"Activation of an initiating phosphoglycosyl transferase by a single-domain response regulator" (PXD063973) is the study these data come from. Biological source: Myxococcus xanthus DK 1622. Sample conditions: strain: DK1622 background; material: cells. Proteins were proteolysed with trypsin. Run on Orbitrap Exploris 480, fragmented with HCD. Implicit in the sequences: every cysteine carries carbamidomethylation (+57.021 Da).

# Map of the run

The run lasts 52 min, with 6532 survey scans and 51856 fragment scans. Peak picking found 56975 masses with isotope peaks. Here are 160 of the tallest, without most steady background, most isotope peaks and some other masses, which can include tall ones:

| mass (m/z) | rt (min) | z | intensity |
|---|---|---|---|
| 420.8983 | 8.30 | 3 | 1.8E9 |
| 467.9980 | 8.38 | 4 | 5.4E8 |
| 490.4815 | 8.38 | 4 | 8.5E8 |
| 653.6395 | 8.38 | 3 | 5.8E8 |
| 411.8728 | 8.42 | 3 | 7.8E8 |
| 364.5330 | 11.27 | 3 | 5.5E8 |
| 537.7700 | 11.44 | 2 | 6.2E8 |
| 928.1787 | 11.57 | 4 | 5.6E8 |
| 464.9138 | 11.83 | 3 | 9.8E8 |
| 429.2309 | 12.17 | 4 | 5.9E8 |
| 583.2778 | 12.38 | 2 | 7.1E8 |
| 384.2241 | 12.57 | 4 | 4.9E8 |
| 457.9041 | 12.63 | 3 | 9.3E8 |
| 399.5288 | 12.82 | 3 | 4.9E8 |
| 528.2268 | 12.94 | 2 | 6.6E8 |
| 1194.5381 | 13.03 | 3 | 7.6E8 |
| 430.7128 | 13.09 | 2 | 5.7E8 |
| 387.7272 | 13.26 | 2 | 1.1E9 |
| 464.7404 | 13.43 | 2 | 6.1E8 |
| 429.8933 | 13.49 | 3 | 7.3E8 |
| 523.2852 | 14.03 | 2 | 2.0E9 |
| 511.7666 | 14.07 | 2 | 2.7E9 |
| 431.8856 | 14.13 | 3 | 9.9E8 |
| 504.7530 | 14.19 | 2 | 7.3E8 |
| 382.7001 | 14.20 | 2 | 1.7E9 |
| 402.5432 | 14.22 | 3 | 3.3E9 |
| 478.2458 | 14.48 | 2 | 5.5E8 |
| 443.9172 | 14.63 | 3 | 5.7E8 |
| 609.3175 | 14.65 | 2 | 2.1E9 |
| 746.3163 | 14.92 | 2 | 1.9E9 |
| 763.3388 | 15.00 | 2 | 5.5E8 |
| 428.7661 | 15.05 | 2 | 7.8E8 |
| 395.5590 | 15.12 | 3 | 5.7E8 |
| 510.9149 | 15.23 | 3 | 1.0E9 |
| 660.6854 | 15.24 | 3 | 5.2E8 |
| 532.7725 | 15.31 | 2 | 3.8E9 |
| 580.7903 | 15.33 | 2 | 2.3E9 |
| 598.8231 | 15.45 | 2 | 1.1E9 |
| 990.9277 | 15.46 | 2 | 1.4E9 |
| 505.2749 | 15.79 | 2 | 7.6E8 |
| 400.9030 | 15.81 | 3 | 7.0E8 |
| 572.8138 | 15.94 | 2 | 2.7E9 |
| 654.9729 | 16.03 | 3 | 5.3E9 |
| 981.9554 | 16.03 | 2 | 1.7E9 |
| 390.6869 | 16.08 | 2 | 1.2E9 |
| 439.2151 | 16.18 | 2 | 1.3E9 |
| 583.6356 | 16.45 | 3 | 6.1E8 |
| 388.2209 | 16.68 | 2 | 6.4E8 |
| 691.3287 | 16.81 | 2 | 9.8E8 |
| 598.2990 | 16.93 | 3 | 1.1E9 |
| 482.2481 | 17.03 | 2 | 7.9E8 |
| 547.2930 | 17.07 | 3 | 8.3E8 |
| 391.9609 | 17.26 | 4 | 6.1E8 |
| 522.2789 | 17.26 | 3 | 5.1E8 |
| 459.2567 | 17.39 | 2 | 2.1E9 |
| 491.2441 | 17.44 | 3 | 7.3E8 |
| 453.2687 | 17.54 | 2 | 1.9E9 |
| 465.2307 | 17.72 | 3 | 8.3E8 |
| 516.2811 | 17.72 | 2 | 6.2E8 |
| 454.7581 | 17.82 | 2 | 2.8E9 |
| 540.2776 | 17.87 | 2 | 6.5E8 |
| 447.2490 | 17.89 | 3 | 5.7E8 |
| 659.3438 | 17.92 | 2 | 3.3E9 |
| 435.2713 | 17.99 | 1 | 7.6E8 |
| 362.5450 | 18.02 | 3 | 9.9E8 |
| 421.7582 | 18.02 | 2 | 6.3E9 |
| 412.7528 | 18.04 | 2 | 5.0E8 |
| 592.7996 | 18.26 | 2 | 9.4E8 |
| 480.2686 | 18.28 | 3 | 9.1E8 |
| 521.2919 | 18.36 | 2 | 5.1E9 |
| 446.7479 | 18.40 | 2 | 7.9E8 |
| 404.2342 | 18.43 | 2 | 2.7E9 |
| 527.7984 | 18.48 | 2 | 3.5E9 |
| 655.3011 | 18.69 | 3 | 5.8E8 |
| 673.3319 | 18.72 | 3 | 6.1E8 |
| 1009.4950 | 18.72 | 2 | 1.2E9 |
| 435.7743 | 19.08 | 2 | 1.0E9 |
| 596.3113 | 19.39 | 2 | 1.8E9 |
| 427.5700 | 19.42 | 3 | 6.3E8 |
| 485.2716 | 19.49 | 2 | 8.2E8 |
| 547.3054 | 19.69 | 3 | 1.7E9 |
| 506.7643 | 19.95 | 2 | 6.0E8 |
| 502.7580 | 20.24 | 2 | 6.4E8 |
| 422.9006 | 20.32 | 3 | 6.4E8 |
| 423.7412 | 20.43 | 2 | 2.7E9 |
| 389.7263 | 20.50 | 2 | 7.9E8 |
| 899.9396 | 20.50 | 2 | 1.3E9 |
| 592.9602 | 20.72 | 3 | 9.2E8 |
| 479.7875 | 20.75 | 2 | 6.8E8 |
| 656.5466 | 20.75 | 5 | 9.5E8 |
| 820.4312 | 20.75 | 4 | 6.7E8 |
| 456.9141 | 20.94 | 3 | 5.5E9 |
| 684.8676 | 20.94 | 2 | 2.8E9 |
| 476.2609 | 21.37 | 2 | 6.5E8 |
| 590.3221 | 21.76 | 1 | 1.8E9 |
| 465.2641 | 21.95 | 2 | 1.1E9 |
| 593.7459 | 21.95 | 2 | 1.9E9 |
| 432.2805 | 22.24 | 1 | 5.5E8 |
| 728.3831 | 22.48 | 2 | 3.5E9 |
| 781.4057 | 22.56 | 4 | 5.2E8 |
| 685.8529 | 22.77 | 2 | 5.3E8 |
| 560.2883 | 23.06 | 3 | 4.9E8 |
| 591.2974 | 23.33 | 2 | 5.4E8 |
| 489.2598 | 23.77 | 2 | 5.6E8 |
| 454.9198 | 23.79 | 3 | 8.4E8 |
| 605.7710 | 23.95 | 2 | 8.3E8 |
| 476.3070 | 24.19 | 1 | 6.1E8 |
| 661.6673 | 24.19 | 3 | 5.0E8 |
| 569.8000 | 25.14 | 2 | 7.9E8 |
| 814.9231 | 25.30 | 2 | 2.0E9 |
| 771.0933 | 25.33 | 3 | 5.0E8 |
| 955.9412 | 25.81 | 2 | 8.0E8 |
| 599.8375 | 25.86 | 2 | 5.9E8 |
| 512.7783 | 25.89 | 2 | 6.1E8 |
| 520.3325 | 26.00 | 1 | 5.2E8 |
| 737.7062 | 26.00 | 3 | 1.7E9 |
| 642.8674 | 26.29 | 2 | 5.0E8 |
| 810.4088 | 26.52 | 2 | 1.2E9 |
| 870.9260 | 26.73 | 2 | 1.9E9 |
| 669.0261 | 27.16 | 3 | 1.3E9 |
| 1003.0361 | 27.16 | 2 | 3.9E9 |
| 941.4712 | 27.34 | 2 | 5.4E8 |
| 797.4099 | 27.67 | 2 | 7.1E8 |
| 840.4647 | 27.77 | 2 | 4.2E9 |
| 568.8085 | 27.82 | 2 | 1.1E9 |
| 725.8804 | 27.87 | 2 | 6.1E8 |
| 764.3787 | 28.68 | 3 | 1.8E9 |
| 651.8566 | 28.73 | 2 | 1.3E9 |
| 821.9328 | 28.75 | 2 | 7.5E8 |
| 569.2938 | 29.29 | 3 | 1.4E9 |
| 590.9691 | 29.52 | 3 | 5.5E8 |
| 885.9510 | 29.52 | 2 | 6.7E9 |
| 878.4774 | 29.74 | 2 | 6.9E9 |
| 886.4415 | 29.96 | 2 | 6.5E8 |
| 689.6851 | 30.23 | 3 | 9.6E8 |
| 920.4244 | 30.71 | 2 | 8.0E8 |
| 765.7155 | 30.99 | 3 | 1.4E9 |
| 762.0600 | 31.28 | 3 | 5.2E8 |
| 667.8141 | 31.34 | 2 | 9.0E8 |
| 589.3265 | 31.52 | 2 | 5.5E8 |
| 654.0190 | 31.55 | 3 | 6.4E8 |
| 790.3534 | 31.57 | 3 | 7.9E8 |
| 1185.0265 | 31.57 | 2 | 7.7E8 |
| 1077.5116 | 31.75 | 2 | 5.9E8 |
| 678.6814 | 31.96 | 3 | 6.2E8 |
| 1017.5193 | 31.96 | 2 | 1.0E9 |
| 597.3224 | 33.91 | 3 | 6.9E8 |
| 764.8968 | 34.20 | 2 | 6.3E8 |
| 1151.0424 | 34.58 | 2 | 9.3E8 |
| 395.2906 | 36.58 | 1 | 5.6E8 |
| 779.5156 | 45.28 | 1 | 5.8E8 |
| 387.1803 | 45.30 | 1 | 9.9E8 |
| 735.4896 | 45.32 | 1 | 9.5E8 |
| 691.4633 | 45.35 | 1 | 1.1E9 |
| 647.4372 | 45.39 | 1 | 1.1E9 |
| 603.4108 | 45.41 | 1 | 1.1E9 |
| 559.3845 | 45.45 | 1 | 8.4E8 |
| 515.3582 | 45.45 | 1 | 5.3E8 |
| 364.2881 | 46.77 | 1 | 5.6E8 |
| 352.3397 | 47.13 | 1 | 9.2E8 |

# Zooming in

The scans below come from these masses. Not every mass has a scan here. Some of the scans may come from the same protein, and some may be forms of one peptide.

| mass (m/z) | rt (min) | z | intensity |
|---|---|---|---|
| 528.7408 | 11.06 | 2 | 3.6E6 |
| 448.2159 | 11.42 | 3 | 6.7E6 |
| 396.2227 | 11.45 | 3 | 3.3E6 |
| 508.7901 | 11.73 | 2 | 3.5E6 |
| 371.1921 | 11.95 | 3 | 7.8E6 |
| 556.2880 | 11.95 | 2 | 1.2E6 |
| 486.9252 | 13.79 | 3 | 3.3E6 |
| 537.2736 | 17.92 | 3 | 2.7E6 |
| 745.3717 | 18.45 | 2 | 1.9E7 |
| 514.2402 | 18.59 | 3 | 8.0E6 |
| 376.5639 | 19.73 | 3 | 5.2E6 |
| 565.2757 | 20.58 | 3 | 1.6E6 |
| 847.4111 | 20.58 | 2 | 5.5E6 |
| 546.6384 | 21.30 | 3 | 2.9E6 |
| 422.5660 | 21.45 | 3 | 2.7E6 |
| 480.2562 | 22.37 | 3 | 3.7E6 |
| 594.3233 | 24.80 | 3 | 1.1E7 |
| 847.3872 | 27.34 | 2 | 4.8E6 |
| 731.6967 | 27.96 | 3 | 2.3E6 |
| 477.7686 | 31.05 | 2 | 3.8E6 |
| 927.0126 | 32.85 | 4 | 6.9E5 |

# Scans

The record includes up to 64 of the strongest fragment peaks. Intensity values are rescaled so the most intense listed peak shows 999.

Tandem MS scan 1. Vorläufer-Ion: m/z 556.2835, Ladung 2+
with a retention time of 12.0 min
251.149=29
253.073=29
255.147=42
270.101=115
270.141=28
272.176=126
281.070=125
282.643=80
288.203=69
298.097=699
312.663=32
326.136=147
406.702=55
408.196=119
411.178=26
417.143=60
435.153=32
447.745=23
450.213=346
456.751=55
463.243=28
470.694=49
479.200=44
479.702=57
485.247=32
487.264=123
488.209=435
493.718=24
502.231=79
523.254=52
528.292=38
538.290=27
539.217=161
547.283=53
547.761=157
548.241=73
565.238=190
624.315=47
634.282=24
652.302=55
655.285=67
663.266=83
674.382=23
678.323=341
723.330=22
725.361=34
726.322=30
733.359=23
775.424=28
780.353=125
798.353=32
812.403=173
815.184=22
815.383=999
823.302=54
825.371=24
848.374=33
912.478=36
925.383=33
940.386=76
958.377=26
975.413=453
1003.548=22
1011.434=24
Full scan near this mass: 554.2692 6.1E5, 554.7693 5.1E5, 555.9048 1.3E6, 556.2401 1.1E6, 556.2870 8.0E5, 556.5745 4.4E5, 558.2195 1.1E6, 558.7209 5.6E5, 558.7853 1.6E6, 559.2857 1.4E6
Putative IDs:
  WLSTHPTNR	probable, 90%
From: Peptidase, M48 (Ste24 endopeptidase) family (MXAN_5933, Q1CZV3)
Explained peaks:
  272.176 a2
  312.663 y5^2
  406.702 y7^2
  463.243 y8^2
  487.264 y4
  547.283 precursor-H2O^2
  547.761 precursor-NH3^2
  624.315 y5
  725.361 y6
  812.403 y7

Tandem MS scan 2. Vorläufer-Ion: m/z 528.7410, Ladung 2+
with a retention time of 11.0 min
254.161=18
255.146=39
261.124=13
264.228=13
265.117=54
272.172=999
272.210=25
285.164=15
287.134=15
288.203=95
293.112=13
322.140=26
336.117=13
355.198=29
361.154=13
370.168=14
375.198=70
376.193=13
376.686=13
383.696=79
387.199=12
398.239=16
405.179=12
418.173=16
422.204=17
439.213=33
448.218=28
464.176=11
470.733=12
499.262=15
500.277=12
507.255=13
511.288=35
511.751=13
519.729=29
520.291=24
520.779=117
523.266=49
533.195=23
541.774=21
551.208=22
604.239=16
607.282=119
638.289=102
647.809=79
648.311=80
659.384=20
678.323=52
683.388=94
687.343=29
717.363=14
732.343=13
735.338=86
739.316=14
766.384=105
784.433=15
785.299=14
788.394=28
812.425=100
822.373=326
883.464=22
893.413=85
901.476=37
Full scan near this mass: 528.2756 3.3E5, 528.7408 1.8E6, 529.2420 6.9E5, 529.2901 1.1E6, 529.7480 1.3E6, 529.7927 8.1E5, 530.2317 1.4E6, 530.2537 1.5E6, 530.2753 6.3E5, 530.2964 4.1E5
Putative IDs:
  YASGAGYDPR	confident, 99%
From: Peptidase, M48 (Ste24 endopeptidase) family (MXAN_5933, Q1CZV3)
Explained peaks:
  254.161 y2-H2O
  255.146 y2-NH3
  272.172 y2
  287.134 internal ASGA
  322.140 b3
  336.117 internal GYD
  361.154 b4-H2O
  370.168 y3-NH3
  387.199 y3
  607.282 y5
  678.323 y6
  735.338 y7
  822.373 y8
  893.413 y9

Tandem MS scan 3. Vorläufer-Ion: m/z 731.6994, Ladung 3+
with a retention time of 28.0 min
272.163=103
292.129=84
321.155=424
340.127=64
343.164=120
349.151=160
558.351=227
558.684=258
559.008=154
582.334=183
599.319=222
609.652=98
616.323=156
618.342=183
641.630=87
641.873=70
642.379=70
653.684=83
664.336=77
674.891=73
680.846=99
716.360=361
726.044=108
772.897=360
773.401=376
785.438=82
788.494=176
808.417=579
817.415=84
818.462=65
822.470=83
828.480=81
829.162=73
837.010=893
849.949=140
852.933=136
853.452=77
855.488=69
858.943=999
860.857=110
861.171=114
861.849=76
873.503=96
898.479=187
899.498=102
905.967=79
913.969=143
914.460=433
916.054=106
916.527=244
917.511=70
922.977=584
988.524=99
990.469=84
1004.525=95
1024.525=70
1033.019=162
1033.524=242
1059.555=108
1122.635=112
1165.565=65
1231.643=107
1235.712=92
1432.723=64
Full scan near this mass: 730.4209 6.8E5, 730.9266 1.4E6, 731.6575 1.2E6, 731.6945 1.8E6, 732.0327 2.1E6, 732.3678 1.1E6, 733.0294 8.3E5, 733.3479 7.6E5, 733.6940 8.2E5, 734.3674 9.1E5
Putative IDs:
  GAGYQTALAETAADAQRELEK	confident, 99%
From: Adventurous-gliding motility protein Z (aglZ, Q1D823)
Explained peaks:
  292.129 internal AGY
  321.155 a4
  349.151 b4
  616.323 y11^2
  680.846 y12^2
  716.360 y13^2
  772.897 y14^2
  773.401 y14^2+i
  808.417 y15^2
  849.949 y16-H2O^2
  855.488 y7-H2O
  858.943 y16^2
  913.969 y17-H2O^2
  914.460 y17-NH3^2
  922.977 y17^2
  988.524 y8
  1004.525 y18^2
  1024.525 y19-NH3^2
  1033.019 y19^2
  1033.524 y19^2+i
  1059.555 y9
  1231.643 y11

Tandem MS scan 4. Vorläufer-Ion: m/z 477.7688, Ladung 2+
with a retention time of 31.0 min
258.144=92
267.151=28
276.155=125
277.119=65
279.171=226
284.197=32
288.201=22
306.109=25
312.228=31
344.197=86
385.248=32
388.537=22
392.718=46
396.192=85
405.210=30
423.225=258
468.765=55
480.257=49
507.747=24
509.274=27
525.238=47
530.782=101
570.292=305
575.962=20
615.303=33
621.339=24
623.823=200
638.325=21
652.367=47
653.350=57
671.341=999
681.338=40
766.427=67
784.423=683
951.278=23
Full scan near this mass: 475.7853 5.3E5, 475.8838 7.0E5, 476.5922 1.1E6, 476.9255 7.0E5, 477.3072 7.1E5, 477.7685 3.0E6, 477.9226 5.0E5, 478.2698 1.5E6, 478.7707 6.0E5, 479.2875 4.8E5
Putative IDs:
  GLITFFEK	confident, 99%
From: Peptidase, M48 (Ste24 endopeptidase) family (MXAN_5933, Q1CZV3)
Explained peaks:
  258.144 y2-H2O
  276.155 y2
  277.119 internal FE
  284.197 b3
  385.248 b4
  392.718 y6^2
  396.192 internal TFF
  405.210 y3-H2O
  423.225 y3
  468.765 precursor-H2O^2
  509.274 internal ITFF
  525.238 internal TFFE
  570.292 y4
  671.341 y5
  784.423 y6

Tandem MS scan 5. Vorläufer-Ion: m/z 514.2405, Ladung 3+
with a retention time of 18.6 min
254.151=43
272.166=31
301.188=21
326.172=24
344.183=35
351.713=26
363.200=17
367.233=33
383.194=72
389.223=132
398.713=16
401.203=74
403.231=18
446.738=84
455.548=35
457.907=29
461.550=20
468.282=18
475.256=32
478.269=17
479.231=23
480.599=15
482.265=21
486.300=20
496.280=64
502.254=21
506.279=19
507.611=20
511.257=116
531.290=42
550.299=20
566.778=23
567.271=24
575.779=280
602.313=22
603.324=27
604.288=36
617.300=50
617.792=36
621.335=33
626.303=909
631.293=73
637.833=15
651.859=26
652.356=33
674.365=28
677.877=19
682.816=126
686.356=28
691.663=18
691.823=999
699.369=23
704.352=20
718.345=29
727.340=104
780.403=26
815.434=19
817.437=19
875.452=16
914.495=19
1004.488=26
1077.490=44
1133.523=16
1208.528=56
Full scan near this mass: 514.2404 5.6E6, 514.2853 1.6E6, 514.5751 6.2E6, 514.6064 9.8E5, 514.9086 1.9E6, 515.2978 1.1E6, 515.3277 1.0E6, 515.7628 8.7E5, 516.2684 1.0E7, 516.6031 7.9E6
Putative IDs:
  SAMTEEDRAFLDR	confident, 99%
From: Adventurous-gliding motility protein Z (aglZ, Q1D823)
Explained peaks:
  389.223 y6^2
  403.231 y3
  446.738 y7^2
  461.550 y11^3
  502.254 y8-H2O^2
  511.257 y8^2
  550.299 y4
  566.778 y9-H2O^2
  567.271 y9-NH3^2
  575.779 y9^2
  603.324 y5-H2O
  617.300 y10-H2O^2
  617.792 y10-NH3^2
  621.335 y5
  626.303 y10^2
  682.816 y11-H2O^2
  691.823 y11^2
  727.340 y12^2
  1004.488 y8-NH3
  1133.523 y9-NH3

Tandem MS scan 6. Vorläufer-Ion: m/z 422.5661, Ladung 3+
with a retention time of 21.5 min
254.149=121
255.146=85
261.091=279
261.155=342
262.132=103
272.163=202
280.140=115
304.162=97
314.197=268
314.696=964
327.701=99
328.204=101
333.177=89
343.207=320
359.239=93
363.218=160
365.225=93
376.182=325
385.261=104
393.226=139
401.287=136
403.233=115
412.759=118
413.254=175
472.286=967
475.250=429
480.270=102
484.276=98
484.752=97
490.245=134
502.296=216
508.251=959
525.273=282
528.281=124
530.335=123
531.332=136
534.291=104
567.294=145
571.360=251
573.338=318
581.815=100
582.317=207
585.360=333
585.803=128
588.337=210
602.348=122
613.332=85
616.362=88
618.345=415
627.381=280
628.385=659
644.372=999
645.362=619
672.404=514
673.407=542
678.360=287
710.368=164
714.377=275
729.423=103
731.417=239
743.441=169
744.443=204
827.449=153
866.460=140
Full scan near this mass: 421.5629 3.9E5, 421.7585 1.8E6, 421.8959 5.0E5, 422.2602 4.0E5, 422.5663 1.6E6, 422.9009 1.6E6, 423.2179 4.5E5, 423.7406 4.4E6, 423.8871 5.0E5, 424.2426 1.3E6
Putative IDs:
  HAALDIGLVDNK	confident, 99%
From: DUF3052 domain-containing protein (MXAN_5639, Q1D0P5)
Explained peaks:
  261.155 y2
  262.132 b3-H2O
  280.140 b3
  376.182 y3
  393.226 b4
  475.250 y4
  490.245 b5-H2O
  508.251 b5
  588.337 y5
  645.362 y6
  678.360 b7

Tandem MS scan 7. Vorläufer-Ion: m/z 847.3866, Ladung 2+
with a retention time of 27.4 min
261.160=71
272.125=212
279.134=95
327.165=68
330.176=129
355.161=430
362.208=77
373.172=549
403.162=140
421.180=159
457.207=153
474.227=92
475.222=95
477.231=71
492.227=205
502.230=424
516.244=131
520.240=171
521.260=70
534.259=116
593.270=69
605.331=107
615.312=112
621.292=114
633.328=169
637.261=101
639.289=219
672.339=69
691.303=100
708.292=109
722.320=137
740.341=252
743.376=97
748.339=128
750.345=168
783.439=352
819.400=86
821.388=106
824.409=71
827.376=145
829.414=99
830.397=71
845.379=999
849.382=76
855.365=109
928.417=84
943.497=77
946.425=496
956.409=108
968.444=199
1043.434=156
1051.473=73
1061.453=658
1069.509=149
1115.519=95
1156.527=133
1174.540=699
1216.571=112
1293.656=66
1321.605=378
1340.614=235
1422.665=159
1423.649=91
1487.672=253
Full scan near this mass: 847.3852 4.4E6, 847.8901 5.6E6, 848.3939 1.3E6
Putative IDs: unknown

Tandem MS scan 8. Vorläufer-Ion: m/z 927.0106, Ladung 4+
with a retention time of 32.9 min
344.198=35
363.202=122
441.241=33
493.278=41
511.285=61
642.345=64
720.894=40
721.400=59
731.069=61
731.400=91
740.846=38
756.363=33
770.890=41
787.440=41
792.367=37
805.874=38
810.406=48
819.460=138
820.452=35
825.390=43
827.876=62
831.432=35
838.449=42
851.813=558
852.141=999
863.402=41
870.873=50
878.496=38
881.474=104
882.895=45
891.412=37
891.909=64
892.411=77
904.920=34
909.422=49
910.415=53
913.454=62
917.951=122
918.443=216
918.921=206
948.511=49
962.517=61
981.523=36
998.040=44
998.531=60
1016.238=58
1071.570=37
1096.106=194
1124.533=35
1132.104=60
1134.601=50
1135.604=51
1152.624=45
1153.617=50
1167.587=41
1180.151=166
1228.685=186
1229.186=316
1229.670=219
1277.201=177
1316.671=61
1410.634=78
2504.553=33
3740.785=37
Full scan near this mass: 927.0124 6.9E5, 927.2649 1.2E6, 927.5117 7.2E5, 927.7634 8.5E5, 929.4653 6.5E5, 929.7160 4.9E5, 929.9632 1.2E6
Putative IDs:
  LLADTQPAAVATPPPAPVAAPVLQVSSAGSPVKDLEAR	probable, 90%
From: Oxidoreductase, short chain dehydrogenase/reductase family (MXAN_3461, Q1D6R5)
Explained peaks:
  363.202 internal PPPA
  511.285 internal PAAVAT
  642.345 b6
  721.400 b7-H2O
  731.069 y22^3
  731.400 y6
  819.460 y25^3
  820.452 y16-NH3^2
  851.813 y26^3
  852.141 y26^3+i
  878.496 y17^2
  881.474 b9
  962.517 y19^2
  998.040 y20^2
  1071.570 y10
  1096.106 y22^2
  1134.601 b12-H2O
  1135.604 b12-NH3
  1152.624 b12
  1180.151 y24^2
  1228.685 y25^2
  1229.186 y25^2+i
  1229.670 y12
  1277.201 y26^2
  1316.671 y13

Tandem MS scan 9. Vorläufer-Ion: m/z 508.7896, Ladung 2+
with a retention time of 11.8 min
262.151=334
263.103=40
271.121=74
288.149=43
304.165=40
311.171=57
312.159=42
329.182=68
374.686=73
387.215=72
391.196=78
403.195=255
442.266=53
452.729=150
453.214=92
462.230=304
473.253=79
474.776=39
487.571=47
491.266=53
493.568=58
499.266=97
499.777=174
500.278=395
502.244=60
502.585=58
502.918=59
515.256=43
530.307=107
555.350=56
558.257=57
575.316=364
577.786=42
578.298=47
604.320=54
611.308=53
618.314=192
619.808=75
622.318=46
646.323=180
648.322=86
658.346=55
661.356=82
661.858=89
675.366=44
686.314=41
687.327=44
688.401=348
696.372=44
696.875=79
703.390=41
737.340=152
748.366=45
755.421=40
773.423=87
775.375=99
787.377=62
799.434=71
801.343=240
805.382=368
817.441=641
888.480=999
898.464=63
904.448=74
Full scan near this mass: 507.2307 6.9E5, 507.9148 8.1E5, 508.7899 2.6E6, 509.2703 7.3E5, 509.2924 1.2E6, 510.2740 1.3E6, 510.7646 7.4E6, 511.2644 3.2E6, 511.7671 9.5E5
Putative IDs:
  KAELLAESR	confident, 99%
From: Adventurous-gliding motility protein Z (aglZ, Q1D823)
Explained peaks:
  262.151 y2
  311.171 b3-H2O
  312.159 b3-NH3
  329.182 b3
  391.196 y3
  442.266 b4
  462.230 y4
  500.278 precursor-NH3^2
  555.350 b5
  575.316 y5
  688.401 y6
  799.434 y7-H2O
  817.441 y7
  888.480 y8

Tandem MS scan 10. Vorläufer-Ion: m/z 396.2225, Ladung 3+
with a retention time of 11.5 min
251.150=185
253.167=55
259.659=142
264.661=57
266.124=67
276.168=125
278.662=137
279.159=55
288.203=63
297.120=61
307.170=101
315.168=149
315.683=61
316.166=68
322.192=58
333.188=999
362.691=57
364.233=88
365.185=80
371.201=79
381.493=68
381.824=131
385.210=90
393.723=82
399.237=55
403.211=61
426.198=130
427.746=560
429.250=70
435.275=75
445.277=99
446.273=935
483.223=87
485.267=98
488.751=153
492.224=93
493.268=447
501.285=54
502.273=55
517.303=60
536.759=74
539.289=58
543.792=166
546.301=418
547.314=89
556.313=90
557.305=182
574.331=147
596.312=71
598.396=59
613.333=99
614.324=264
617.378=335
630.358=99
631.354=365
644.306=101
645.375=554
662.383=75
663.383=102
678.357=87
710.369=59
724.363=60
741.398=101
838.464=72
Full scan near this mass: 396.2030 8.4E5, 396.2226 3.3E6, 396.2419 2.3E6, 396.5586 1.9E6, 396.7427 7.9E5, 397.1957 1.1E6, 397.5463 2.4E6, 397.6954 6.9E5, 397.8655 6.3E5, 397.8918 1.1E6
Putative IDs:
  AKDLQGQLSAR	confident, 99%
From: Adventurous-gliding motility protein Z (aglZ, Q1D823)
Explained peaks:
  278.662 b5^2
  279.159 y5-NH3^2
  307.170 b6^2
  315.168 b3
  316.166 y3-NH3
  333.188 y3
  362.691 b7-NH3^2
  371.201 b7^2
  427.746 b8^2
  429.250 y4-NH3
  446.273 y4
  485.267 y9-H2O^2
  539.289 b5-NH3
  556.313 b5
  557.305 y5-NH3
  574.331 y5
  596.312 b6-NH3
  613.333 b6
  614.324 y6-NH3
  631.354 y6
  724.363 b7-NH3
  741.398 b7

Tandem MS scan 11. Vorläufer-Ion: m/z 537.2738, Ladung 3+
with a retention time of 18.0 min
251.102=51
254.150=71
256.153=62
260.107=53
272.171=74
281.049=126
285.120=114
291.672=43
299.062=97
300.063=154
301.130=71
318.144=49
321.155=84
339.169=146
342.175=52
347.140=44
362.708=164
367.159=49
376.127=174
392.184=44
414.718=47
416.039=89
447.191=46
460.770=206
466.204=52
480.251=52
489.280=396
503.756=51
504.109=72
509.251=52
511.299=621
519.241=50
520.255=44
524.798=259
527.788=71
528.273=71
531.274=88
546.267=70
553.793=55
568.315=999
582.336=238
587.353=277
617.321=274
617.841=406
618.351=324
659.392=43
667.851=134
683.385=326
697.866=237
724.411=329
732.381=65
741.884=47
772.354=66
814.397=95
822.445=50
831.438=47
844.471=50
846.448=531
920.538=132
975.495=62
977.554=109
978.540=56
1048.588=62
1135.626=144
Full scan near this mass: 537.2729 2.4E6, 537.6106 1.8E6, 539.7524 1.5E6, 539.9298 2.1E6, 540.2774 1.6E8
Putative IDs:
  TNCVSAGPVHGELLR	confident, 99%
From: Oxidoreductase, short chain dehydrogenase/reductase family (MXAN_3461, Q1D6R5)
Explained peaks:
  254.150 internal GPV
  260.107 internal CV
  347.140 internal CVS
  362.708 y6^2
  376.127 b3
  460.770 y8^2
  489.280 y9^2
  520.255 internal PVHGE
  524.798 y10^2
  531.274 precursor-H2O^3
  568.315 y11^2
  587.353 y5
  617.841 y12^2
  697.866 y13^2
  724.411 y6
  920.538 y8
  977.554 y9
  1048.588 y10
  1135.626 y11

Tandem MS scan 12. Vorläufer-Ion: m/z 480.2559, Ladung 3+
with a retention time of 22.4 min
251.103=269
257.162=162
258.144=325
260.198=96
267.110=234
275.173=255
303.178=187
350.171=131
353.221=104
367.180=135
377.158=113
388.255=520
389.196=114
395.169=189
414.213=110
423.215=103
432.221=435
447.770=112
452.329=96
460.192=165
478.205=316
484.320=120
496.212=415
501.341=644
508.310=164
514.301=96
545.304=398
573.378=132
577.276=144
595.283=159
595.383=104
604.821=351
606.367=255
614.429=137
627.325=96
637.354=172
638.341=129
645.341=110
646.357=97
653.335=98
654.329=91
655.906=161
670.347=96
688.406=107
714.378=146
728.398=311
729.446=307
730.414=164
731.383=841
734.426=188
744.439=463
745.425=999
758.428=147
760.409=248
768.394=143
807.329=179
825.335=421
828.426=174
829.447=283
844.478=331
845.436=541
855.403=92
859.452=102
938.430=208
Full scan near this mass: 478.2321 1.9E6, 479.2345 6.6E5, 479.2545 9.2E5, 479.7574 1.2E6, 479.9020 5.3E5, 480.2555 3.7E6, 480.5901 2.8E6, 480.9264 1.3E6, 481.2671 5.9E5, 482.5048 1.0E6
Putative IDs:
  EHGATVDDLLLQK	confident, 99%
From: Adventurous-gliding motility protein Z (aglZ, Q1D823)
Explained peaks:
  257.162 y2-H2O
  258.144 y2-NH3
  267.110 b2
  275.173 y2
  377.158 b4-H2O
  388.255 y3
  395.169 b4
  478.205 b5-H2O
  484.320 y4-NH3
  496.212 b5
  501.341 y4
  577.276 b6-H2O
  595.283 b6
  614.429 y5
  646.357 y12-H2O^2
  729.446 y6
  807.329 b8-H2O
  825.335 b8
  844.478 y7
  938.430 b9

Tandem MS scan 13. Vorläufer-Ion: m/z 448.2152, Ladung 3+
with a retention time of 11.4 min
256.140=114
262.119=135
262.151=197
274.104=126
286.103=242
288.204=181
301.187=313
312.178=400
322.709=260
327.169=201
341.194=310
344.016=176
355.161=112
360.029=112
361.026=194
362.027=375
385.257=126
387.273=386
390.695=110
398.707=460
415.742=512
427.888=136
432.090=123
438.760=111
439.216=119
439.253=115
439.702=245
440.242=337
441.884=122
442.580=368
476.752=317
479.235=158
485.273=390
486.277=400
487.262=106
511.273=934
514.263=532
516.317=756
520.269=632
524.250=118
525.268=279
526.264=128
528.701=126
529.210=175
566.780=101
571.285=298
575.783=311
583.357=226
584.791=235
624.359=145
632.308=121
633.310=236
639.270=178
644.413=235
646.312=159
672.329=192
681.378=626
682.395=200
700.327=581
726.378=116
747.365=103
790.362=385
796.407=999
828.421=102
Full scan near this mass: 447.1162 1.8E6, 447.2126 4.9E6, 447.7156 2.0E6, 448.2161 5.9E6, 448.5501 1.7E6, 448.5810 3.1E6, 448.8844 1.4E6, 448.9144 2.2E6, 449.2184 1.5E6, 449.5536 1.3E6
Putative IDs:
  SSESGVDGLAQHR	confident, 99%
From: Adventurous-gliding motility protein Z (aglZ, Q1D823)
Explained peaks:
  256.140 y4^2
  274.104 internal ESG
  286.103 b3-H2O
  312.178 y2
  341.194 y6^2
  398.707 y7^2
  440.242 y3
  476.752 y9^2
  511.273 y4
  520.269 y10^2
  575.783 y11-H2O^2
  584.791 y11^2
  624.359 y5
  681.378 y6
  796.407 y7

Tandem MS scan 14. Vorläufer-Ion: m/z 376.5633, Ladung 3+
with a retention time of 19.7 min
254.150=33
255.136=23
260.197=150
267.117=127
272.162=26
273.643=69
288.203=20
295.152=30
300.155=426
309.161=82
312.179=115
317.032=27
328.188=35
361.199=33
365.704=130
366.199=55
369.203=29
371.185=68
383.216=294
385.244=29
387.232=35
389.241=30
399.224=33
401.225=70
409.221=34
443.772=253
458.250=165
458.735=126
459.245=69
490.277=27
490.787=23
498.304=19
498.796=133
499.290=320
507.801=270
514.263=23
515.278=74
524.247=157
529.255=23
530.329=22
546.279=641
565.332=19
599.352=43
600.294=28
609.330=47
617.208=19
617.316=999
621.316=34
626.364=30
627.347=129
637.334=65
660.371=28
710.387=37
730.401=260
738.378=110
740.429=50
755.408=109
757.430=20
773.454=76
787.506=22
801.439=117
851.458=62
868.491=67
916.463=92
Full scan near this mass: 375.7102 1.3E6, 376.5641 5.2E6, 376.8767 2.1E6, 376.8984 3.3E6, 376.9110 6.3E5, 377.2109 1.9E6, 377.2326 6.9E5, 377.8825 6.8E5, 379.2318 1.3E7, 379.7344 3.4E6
Putative IDs:
  IQILRDELK	confident, 99%
From: Adventurous-gliding motility protein Z (aglZ, Q1D823)
Explained peaks:
  260.197 y2
  387.232 y6^2
  389.241 y3
  443.772 y7^2
  498.304 internal ILRD
  498.796 y8-H2O^2
  499.290 y8-NH3^2
  507.801 y8^2
  514.263 internal LRDE
  660.371 y5
  773.454 y6
  851.458 b7-NH3
  868.491 b7
Probably mixed in: VLDALAYAHR, charge 3, m/z 376.88; its peaks: y2 312.179, b3 328.188, y3 383.216, b4 399.224, y4 546.279, y5 617.316, y6 730.401, y7 801.439, y8 916.463

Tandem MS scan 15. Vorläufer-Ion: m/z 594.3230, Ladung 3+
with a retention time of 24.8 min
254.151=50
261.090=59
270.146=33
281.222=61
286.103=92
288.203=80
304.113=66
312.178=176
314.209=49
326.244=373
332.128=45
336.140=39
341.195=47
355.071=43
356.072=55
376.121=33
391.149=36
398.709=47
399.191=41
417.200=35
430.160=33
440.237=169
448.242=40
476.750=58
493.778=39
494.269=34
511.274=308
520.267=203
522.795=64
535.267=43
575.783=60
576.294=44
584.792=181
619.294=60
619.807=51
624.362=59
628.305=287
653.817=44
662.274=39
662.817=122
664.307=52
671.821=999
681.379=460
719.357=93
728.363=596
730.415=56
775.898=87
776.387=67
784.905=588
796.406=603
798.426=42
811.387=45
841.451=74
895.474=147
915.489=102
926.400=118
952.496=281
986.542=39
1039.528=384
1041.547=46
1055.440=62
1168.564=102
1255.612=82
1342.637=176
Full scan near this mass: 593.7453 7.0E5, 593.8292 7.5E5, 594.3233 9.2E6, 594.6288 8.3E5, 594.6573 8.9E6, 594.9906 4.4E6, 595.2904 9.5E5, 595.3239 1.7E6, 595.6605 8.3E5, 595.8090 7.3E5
Relative to scan 13, the neutral mass is about 438.32 Da heavier. The peaks in common include scan 13's y5, y6, y6^2, y7, y7^2, y9^2, y10^2 and y11^2.
Putative IDs:
  VLLLSSESGVDGLAQHR	confident, 99%
From: Adventurous-gliding motility protein Z (aglZ, Q1D823)
Explained peaks:
  286.103 internal SSE-H2O
  304.113 internal SSE
  312.178 y2
  314.209 internal LLS
  326.244 b3
  341.195 y6^2
  391.149 internal SSES
  398.709 y7^2
  417.200 internal LSSE
  440.237 y3
  448.242 y8^2
  476.750 y9^2
  511.274 y4
  520.267 y10^2
  575.783 y11-H2O^2
  584.792 y11^2
  619.294 y12-H2O^2
  624.362 y5
  628.305 y12^2
  662.817 y13-H2O^2
  671.821 y13^2
  681.379 y6
  719.357 y14-H2O^2
  728.363 y14^2
  775.898 y15-H2O^2
  776.387 y15-NH3^2
  784.905 y15^2
  796.406 y7
  841.451 y16^2
  895.474 y8
  952.496 y9
  1039.528 y10
  1168.564 y11
  1255.612 y12
  1342.637 y13

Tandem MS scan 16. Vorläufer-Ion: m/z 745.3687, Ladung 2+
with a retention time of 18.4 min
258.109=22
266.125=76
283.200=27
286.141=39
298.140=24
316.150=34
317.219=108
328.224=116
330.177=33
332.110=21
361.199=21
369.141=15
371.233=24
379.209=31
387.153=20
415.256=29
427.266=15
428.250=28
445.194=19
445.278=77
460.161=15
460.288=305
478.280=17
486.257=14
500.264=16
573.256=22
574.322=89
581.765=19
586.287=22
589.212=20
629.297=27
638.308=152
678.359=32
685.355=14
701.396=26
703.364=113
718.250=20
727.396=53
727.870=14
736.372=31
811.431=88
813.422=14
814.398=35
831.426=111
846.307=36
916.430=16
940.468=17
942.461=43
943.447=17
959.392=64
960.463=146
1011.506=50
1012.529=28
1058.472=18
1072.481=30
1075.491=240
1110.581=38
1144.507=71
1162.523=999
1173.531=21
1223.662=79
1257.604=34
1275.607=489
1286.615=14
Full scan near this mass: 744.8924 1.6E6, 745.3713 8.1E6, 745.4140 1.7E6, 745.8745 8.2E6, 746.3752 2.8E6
Putative IDs:
  TLISDEQEEQLGK	probable, 90%
From: Peptidase, M48 (Ste24 endopeptidase) family (MXAN_5933, Q1CZV3)
Explained peaks:
  258.109 internal EQ
  298.140 internal ISD-H2O
  316.150 internal ISD
  317.219 y3
  328.224 b3
  332.110 internal SDE
  369.141 internal EQE-H2O
  387.153 internal EQE
  415.256 b4
  427.266 y4-H2O
  428.250 y4-NH3
  445.194 internal ISDE
  445.278 y4
  573.256 y10-NH3^2
  574.322 y5
  581.765 y10^2
  629.297 y11-H2O^2
  638.308 y11^2
  685.355 y6-H2O
  703.364 y6
  736.372 precursor-H2O^2
  814.398 y7-NH3
  831.426 y7
  916.430 b8
  942.461 y8-H2O
  943.447 y8-NH3
  960.463 y8
  1058.472 y9-NH3
  1075.491 y9
  1144.507 y10-H2O
  1162.523 y10
  1173.531 b10
  1257.604 y11-H2O
  1275.607 y11
  1286.615 b11
Probably mixed in: HQLVAEPPEELAR, charge 2, m/z 744.89; its peaks: b2 266.125, b3 379.209, b4 478.280, b6 678.359, y7 811.431, y9 1011.506, y10 1110.581, y11 1223.662

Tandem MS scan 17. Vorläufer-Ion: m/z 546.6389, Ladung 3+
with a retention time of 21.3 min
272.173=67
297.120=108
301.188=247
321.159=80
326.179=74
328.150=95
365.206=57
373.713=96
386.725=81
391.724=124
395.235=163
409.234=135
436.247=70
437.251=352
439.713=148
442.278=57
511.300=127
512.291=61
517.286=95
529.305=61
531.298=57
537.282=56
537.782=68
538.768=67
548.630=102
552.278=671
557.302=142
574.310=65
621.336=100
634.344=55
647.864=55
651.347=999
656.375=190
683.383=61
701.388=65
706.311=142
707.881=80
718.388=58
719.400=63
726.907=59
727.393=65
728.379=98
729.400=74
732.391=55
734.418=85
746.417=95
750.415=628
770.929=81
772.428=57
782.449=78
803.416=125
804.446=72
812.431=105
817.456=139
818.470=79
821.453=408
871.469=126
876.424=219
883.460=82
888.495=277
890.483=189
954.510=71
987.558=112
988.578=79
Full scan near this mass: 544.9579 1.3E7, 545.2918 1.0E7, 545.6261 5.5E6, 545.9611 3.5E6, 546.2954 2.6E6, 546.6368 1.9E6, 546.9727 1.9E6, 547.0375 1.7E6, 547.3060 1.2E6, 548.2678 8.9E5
Putative IDs:
  IKYVQNAAVVDYVR	confident, 99%
From: Peptidase, M48 (Ste24 endopeptidase) family (MXAN_5933, Q1CZV3)
Explained peaks:
  326.179 y5^2
  365.206 b6-NH3^2
  373.713 b6^2
  409.234 b7^2
  437.251 y3
  552.278 y4
  651.347 y5
  729.400 b6-NH3
  732.391 b13^2
  746.417 b6
  750.415 y6
  817.456 b7
  821.453 y7
  871.469 b8-NH3
  888.495 b8
  987.558 b9

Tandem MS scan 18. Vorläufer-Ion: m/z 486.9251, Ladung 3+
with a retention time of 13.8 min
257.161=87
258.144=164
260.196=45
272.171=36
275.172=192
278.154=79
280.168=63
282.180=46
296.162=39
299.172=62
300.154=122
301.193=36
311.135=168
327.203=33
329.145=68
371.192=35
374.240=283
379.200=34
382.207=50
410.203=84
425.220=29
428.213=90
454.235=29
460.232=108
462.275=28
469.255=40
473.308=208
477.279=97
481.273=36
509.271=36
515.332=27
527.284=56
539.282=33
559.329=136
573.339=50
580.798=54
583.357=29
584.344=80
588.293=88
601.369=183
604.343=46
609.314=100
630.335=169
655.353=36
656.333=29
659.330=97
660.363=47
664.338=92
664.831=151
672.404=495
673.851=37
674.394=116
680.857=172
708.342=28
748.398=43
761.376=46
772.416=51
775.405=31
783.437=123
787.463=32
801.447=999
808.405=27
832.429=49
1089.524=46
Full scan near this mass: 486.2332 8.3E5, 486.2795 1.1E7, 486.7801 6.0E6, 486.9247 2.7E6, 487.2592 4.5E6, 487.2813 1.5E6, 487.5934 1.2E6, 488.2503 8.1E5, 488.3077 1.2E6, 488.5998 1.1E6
Putative IDs:
  LQKEQGDTPALMK	probable, 90%
From: Peptidase, M48 (Ste24 endopeptidase) family (MXAN_5933, Q1CZV3)
Explained peaks:
  278.154 y2
  280.168 y5^2
  379.200 y7-H2O^2
  462.275 y4
  481.273 b4-H2O
  559.329 y5
  609.314 y11^2
  664.338 y12-H2O^2
  664.831 y12-NH3^2
  775.405 y7
  832.429 y8
  1089.524 y10
Probably mixed in: GIEAQVVQK, charge 2, m/z 486.28; its peaks: y2 275.172, b3 300.154, b4 371.192, y3 374.240, y4 473.308, y5 601.369, y6 672.404, y7 801.447

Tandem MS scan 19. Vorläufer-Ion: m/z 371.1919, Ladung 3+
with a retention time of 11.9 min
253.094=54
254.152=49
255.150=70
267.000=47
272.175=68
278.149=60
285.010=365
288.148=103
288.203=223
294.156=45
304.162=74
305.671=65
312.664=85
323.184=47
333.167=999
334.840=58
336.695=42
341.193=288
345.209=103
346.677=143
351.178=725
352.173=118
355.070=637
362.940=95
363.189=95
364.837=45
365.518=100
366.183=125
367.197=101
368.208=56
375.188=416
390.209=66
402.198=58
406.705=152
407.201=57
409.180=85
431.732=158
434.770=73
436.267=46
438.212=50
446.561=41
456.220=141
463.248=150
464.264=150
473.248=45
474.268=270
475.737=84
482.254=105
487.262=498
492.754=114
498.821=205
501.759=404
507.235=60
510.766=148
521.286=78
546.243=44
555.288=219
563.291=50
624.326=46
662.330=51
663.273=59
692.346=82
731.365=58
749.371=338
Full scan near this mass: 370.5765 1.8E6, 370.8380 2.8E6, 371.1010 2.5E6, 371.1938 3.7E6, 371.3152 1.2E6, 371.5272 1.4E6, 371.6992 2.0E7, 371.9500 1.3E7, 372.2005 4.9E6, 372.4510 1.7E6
The same neutral mass as scan 1, in a different charge state and at about the same time. The peaks in common include scan 1's y4, y5, y5^2, y7^2 and y8^2.
Putative IDs:
  WLSTHPTNR	probable, 90%
From: Peptidase, M48 (Ste24 endopeptidase) family (MXAN_5933, Q1CZV3)
Explained peaks:
  272.175 a2
  312.664 y5^2
  363.189 y6^2
  365.518 precursor-NH3^3
  390.209 y3
  406.705 y7^2
  463.248 y8^2
  487.262 y4
  624.326 y5

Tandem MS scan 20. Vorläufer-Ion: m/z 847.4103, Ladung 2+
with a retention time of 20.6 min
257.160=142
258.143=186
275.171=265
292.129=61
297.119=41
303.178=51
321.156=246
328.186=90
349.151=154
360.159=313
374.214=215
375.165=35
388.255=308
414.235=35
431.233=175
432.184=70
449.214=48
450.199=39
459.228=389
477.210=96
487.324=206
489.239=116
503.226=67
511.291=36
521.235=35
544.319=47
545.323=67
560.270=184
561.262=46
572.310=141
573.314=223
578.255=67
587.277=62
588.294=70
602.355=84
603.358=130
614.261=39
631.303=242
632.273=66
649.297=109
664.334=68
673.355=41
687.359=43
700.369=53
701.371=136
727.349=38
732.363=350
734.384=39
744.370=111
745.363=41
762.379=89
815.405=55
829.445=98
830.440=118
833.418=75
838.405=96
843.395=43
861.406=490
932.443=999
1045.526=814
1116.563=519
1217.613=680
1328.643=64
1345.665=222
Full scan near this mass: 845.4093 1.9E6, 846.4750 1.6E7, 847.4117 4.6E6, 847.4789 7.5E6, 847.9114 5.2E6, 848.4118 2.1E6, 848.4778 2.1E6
Putative IDs:
  GAGYQTALAETAADAQR	confident, 99%
From: Adventurous-gliding motility protein Z (aglZ, Q1D823)
Explained peaks:
  292.129 internal YQ
  303.178 y2
  321.156 a4
  349.151 b4
  374.214 y3
  414.235 internal QTAL
  449.214 a5
  450.199 internal GYQT
  477.210 b5
  489.239 y4
  578.255 b6
  632.273 b7-NH3
  649.297 b7
  664.334 y13-H2O^2
  732.363 y7
  734.384 a8
  744.370 b8-H2O
  762.379 b8
  815.405 b9-H2O
  833.418 b9
  838.405 precursor-H2O^2
  843.395 y8-H2O
  861.406 y8
  932.443 y9
  1045.526 y10
  1116.563 y11
  1217.613 y12
  1328.643 y13-NH3
  1345.665 y13

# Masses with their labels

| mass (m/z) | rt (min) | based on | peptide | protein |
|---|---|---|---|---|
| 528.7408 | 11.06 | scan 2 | YASGAGYDPR | Peptidase, M48 (Ste24 endopeptidase) family (Q1CZV3) |
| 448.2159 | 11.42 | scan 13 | SSESGVDGLAQHR | aglZ |
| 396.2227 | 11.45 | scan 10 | AKDLQGQLSAR | aglZ |
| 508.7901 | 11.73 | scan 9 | KAELLAESR | aglZ |
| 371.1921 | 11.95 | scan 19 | WLSTHPTNR | Peptidase, M48 (Ste24 endopeptidase) family (Q1CZV3) |
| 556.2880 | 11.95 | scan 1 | WLSTHPTNR | Peptidase, M48 (Ste24 endopeptidase) family (Q1CZV3) |
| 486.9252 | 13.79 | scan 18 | LQKEQGDTPALMK | Peptidase, M48 (Ste24 endopeptidase) family (Q1CZV3) |
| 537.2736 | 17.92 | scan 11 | TNCVSAGPVHGELLR | Oxidoreductase, short chain dehydrogenase/reductase family (Q1D6R5) |
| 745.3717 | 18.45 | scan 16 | TLISDEQEEQLGK | Peptidase, M48 (Ste24 endopeptidase) family (Q1CZV3) |
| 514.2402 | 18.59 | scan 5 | SAMTEEDRAFLDR | aglZ |
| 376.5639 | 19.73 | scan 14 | IQILRDELK | aglZ |
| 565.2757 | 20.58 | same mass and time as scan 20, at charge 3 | GAGYQTALAETAADAQR | aglZ |
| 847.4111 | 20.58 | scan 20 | GAGYQTALAETAADAQR | aglZ |
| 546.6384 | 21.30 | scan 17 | IKYVQNAAVVDYVR | Peptidase, M48 (Ste24 endopeptidase) family (Q1CZV3) |
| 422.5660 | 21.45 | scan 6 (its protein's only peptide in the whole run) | HAALDIGLVDNK | DUF3052 domain-containing protein (Q1D0P5) (rests on one peptide) |
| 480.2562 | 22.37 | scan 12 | EHGATVDDLLLQK | aglZ |
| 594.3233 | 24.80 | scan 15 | VLLLSSESGVDGLAQHR | aglZ |
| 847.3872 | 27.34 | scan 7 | unknown | - |
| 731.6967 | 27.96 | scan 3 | GAGYQTALAETAADAQRELEK | aglZ |
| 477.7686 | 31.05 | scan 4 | GLITFFEK | Peptidase, M48 (Ste24 endopeptidase) family (Q1CZV3) |
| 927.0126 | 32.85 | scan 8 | LLADTQPAAVATPPPAPVAAPVLQVSSAGSPVKDLEAR | Oxidoreductase, short chain dehydrogenase/reductase family (Q1D6R5) |

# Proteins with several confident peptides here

- Scans 1, 2, 4, 16, 17, 18 and 19: 6 peptides of Peptidase, M48 (Ste24 endopeptidase) family (MXAN_5933, Q1CZV3). These scans cover residues 35-47, 59-72 and 200-239 of its 274 residues.
- Scans 3, 5, 9, 10, 12, 13, 14, 15 and 20: 9 peptides of Adventurous-gliding motility protein Z (aglZ, Q1D823). These scans cover residues 24-44, 79-95, 168-180, 189-197, 216-224, 285-297 and 1171-1181 of its 1395 residues.
- Scans 8 and 11: 2 peptides of Oxidoreductase, short chain dehydrogenase/reductase family (MXAN_3461, Q1D6R5). These scans cover residues 89-126 and 396-410 of its 501 residues.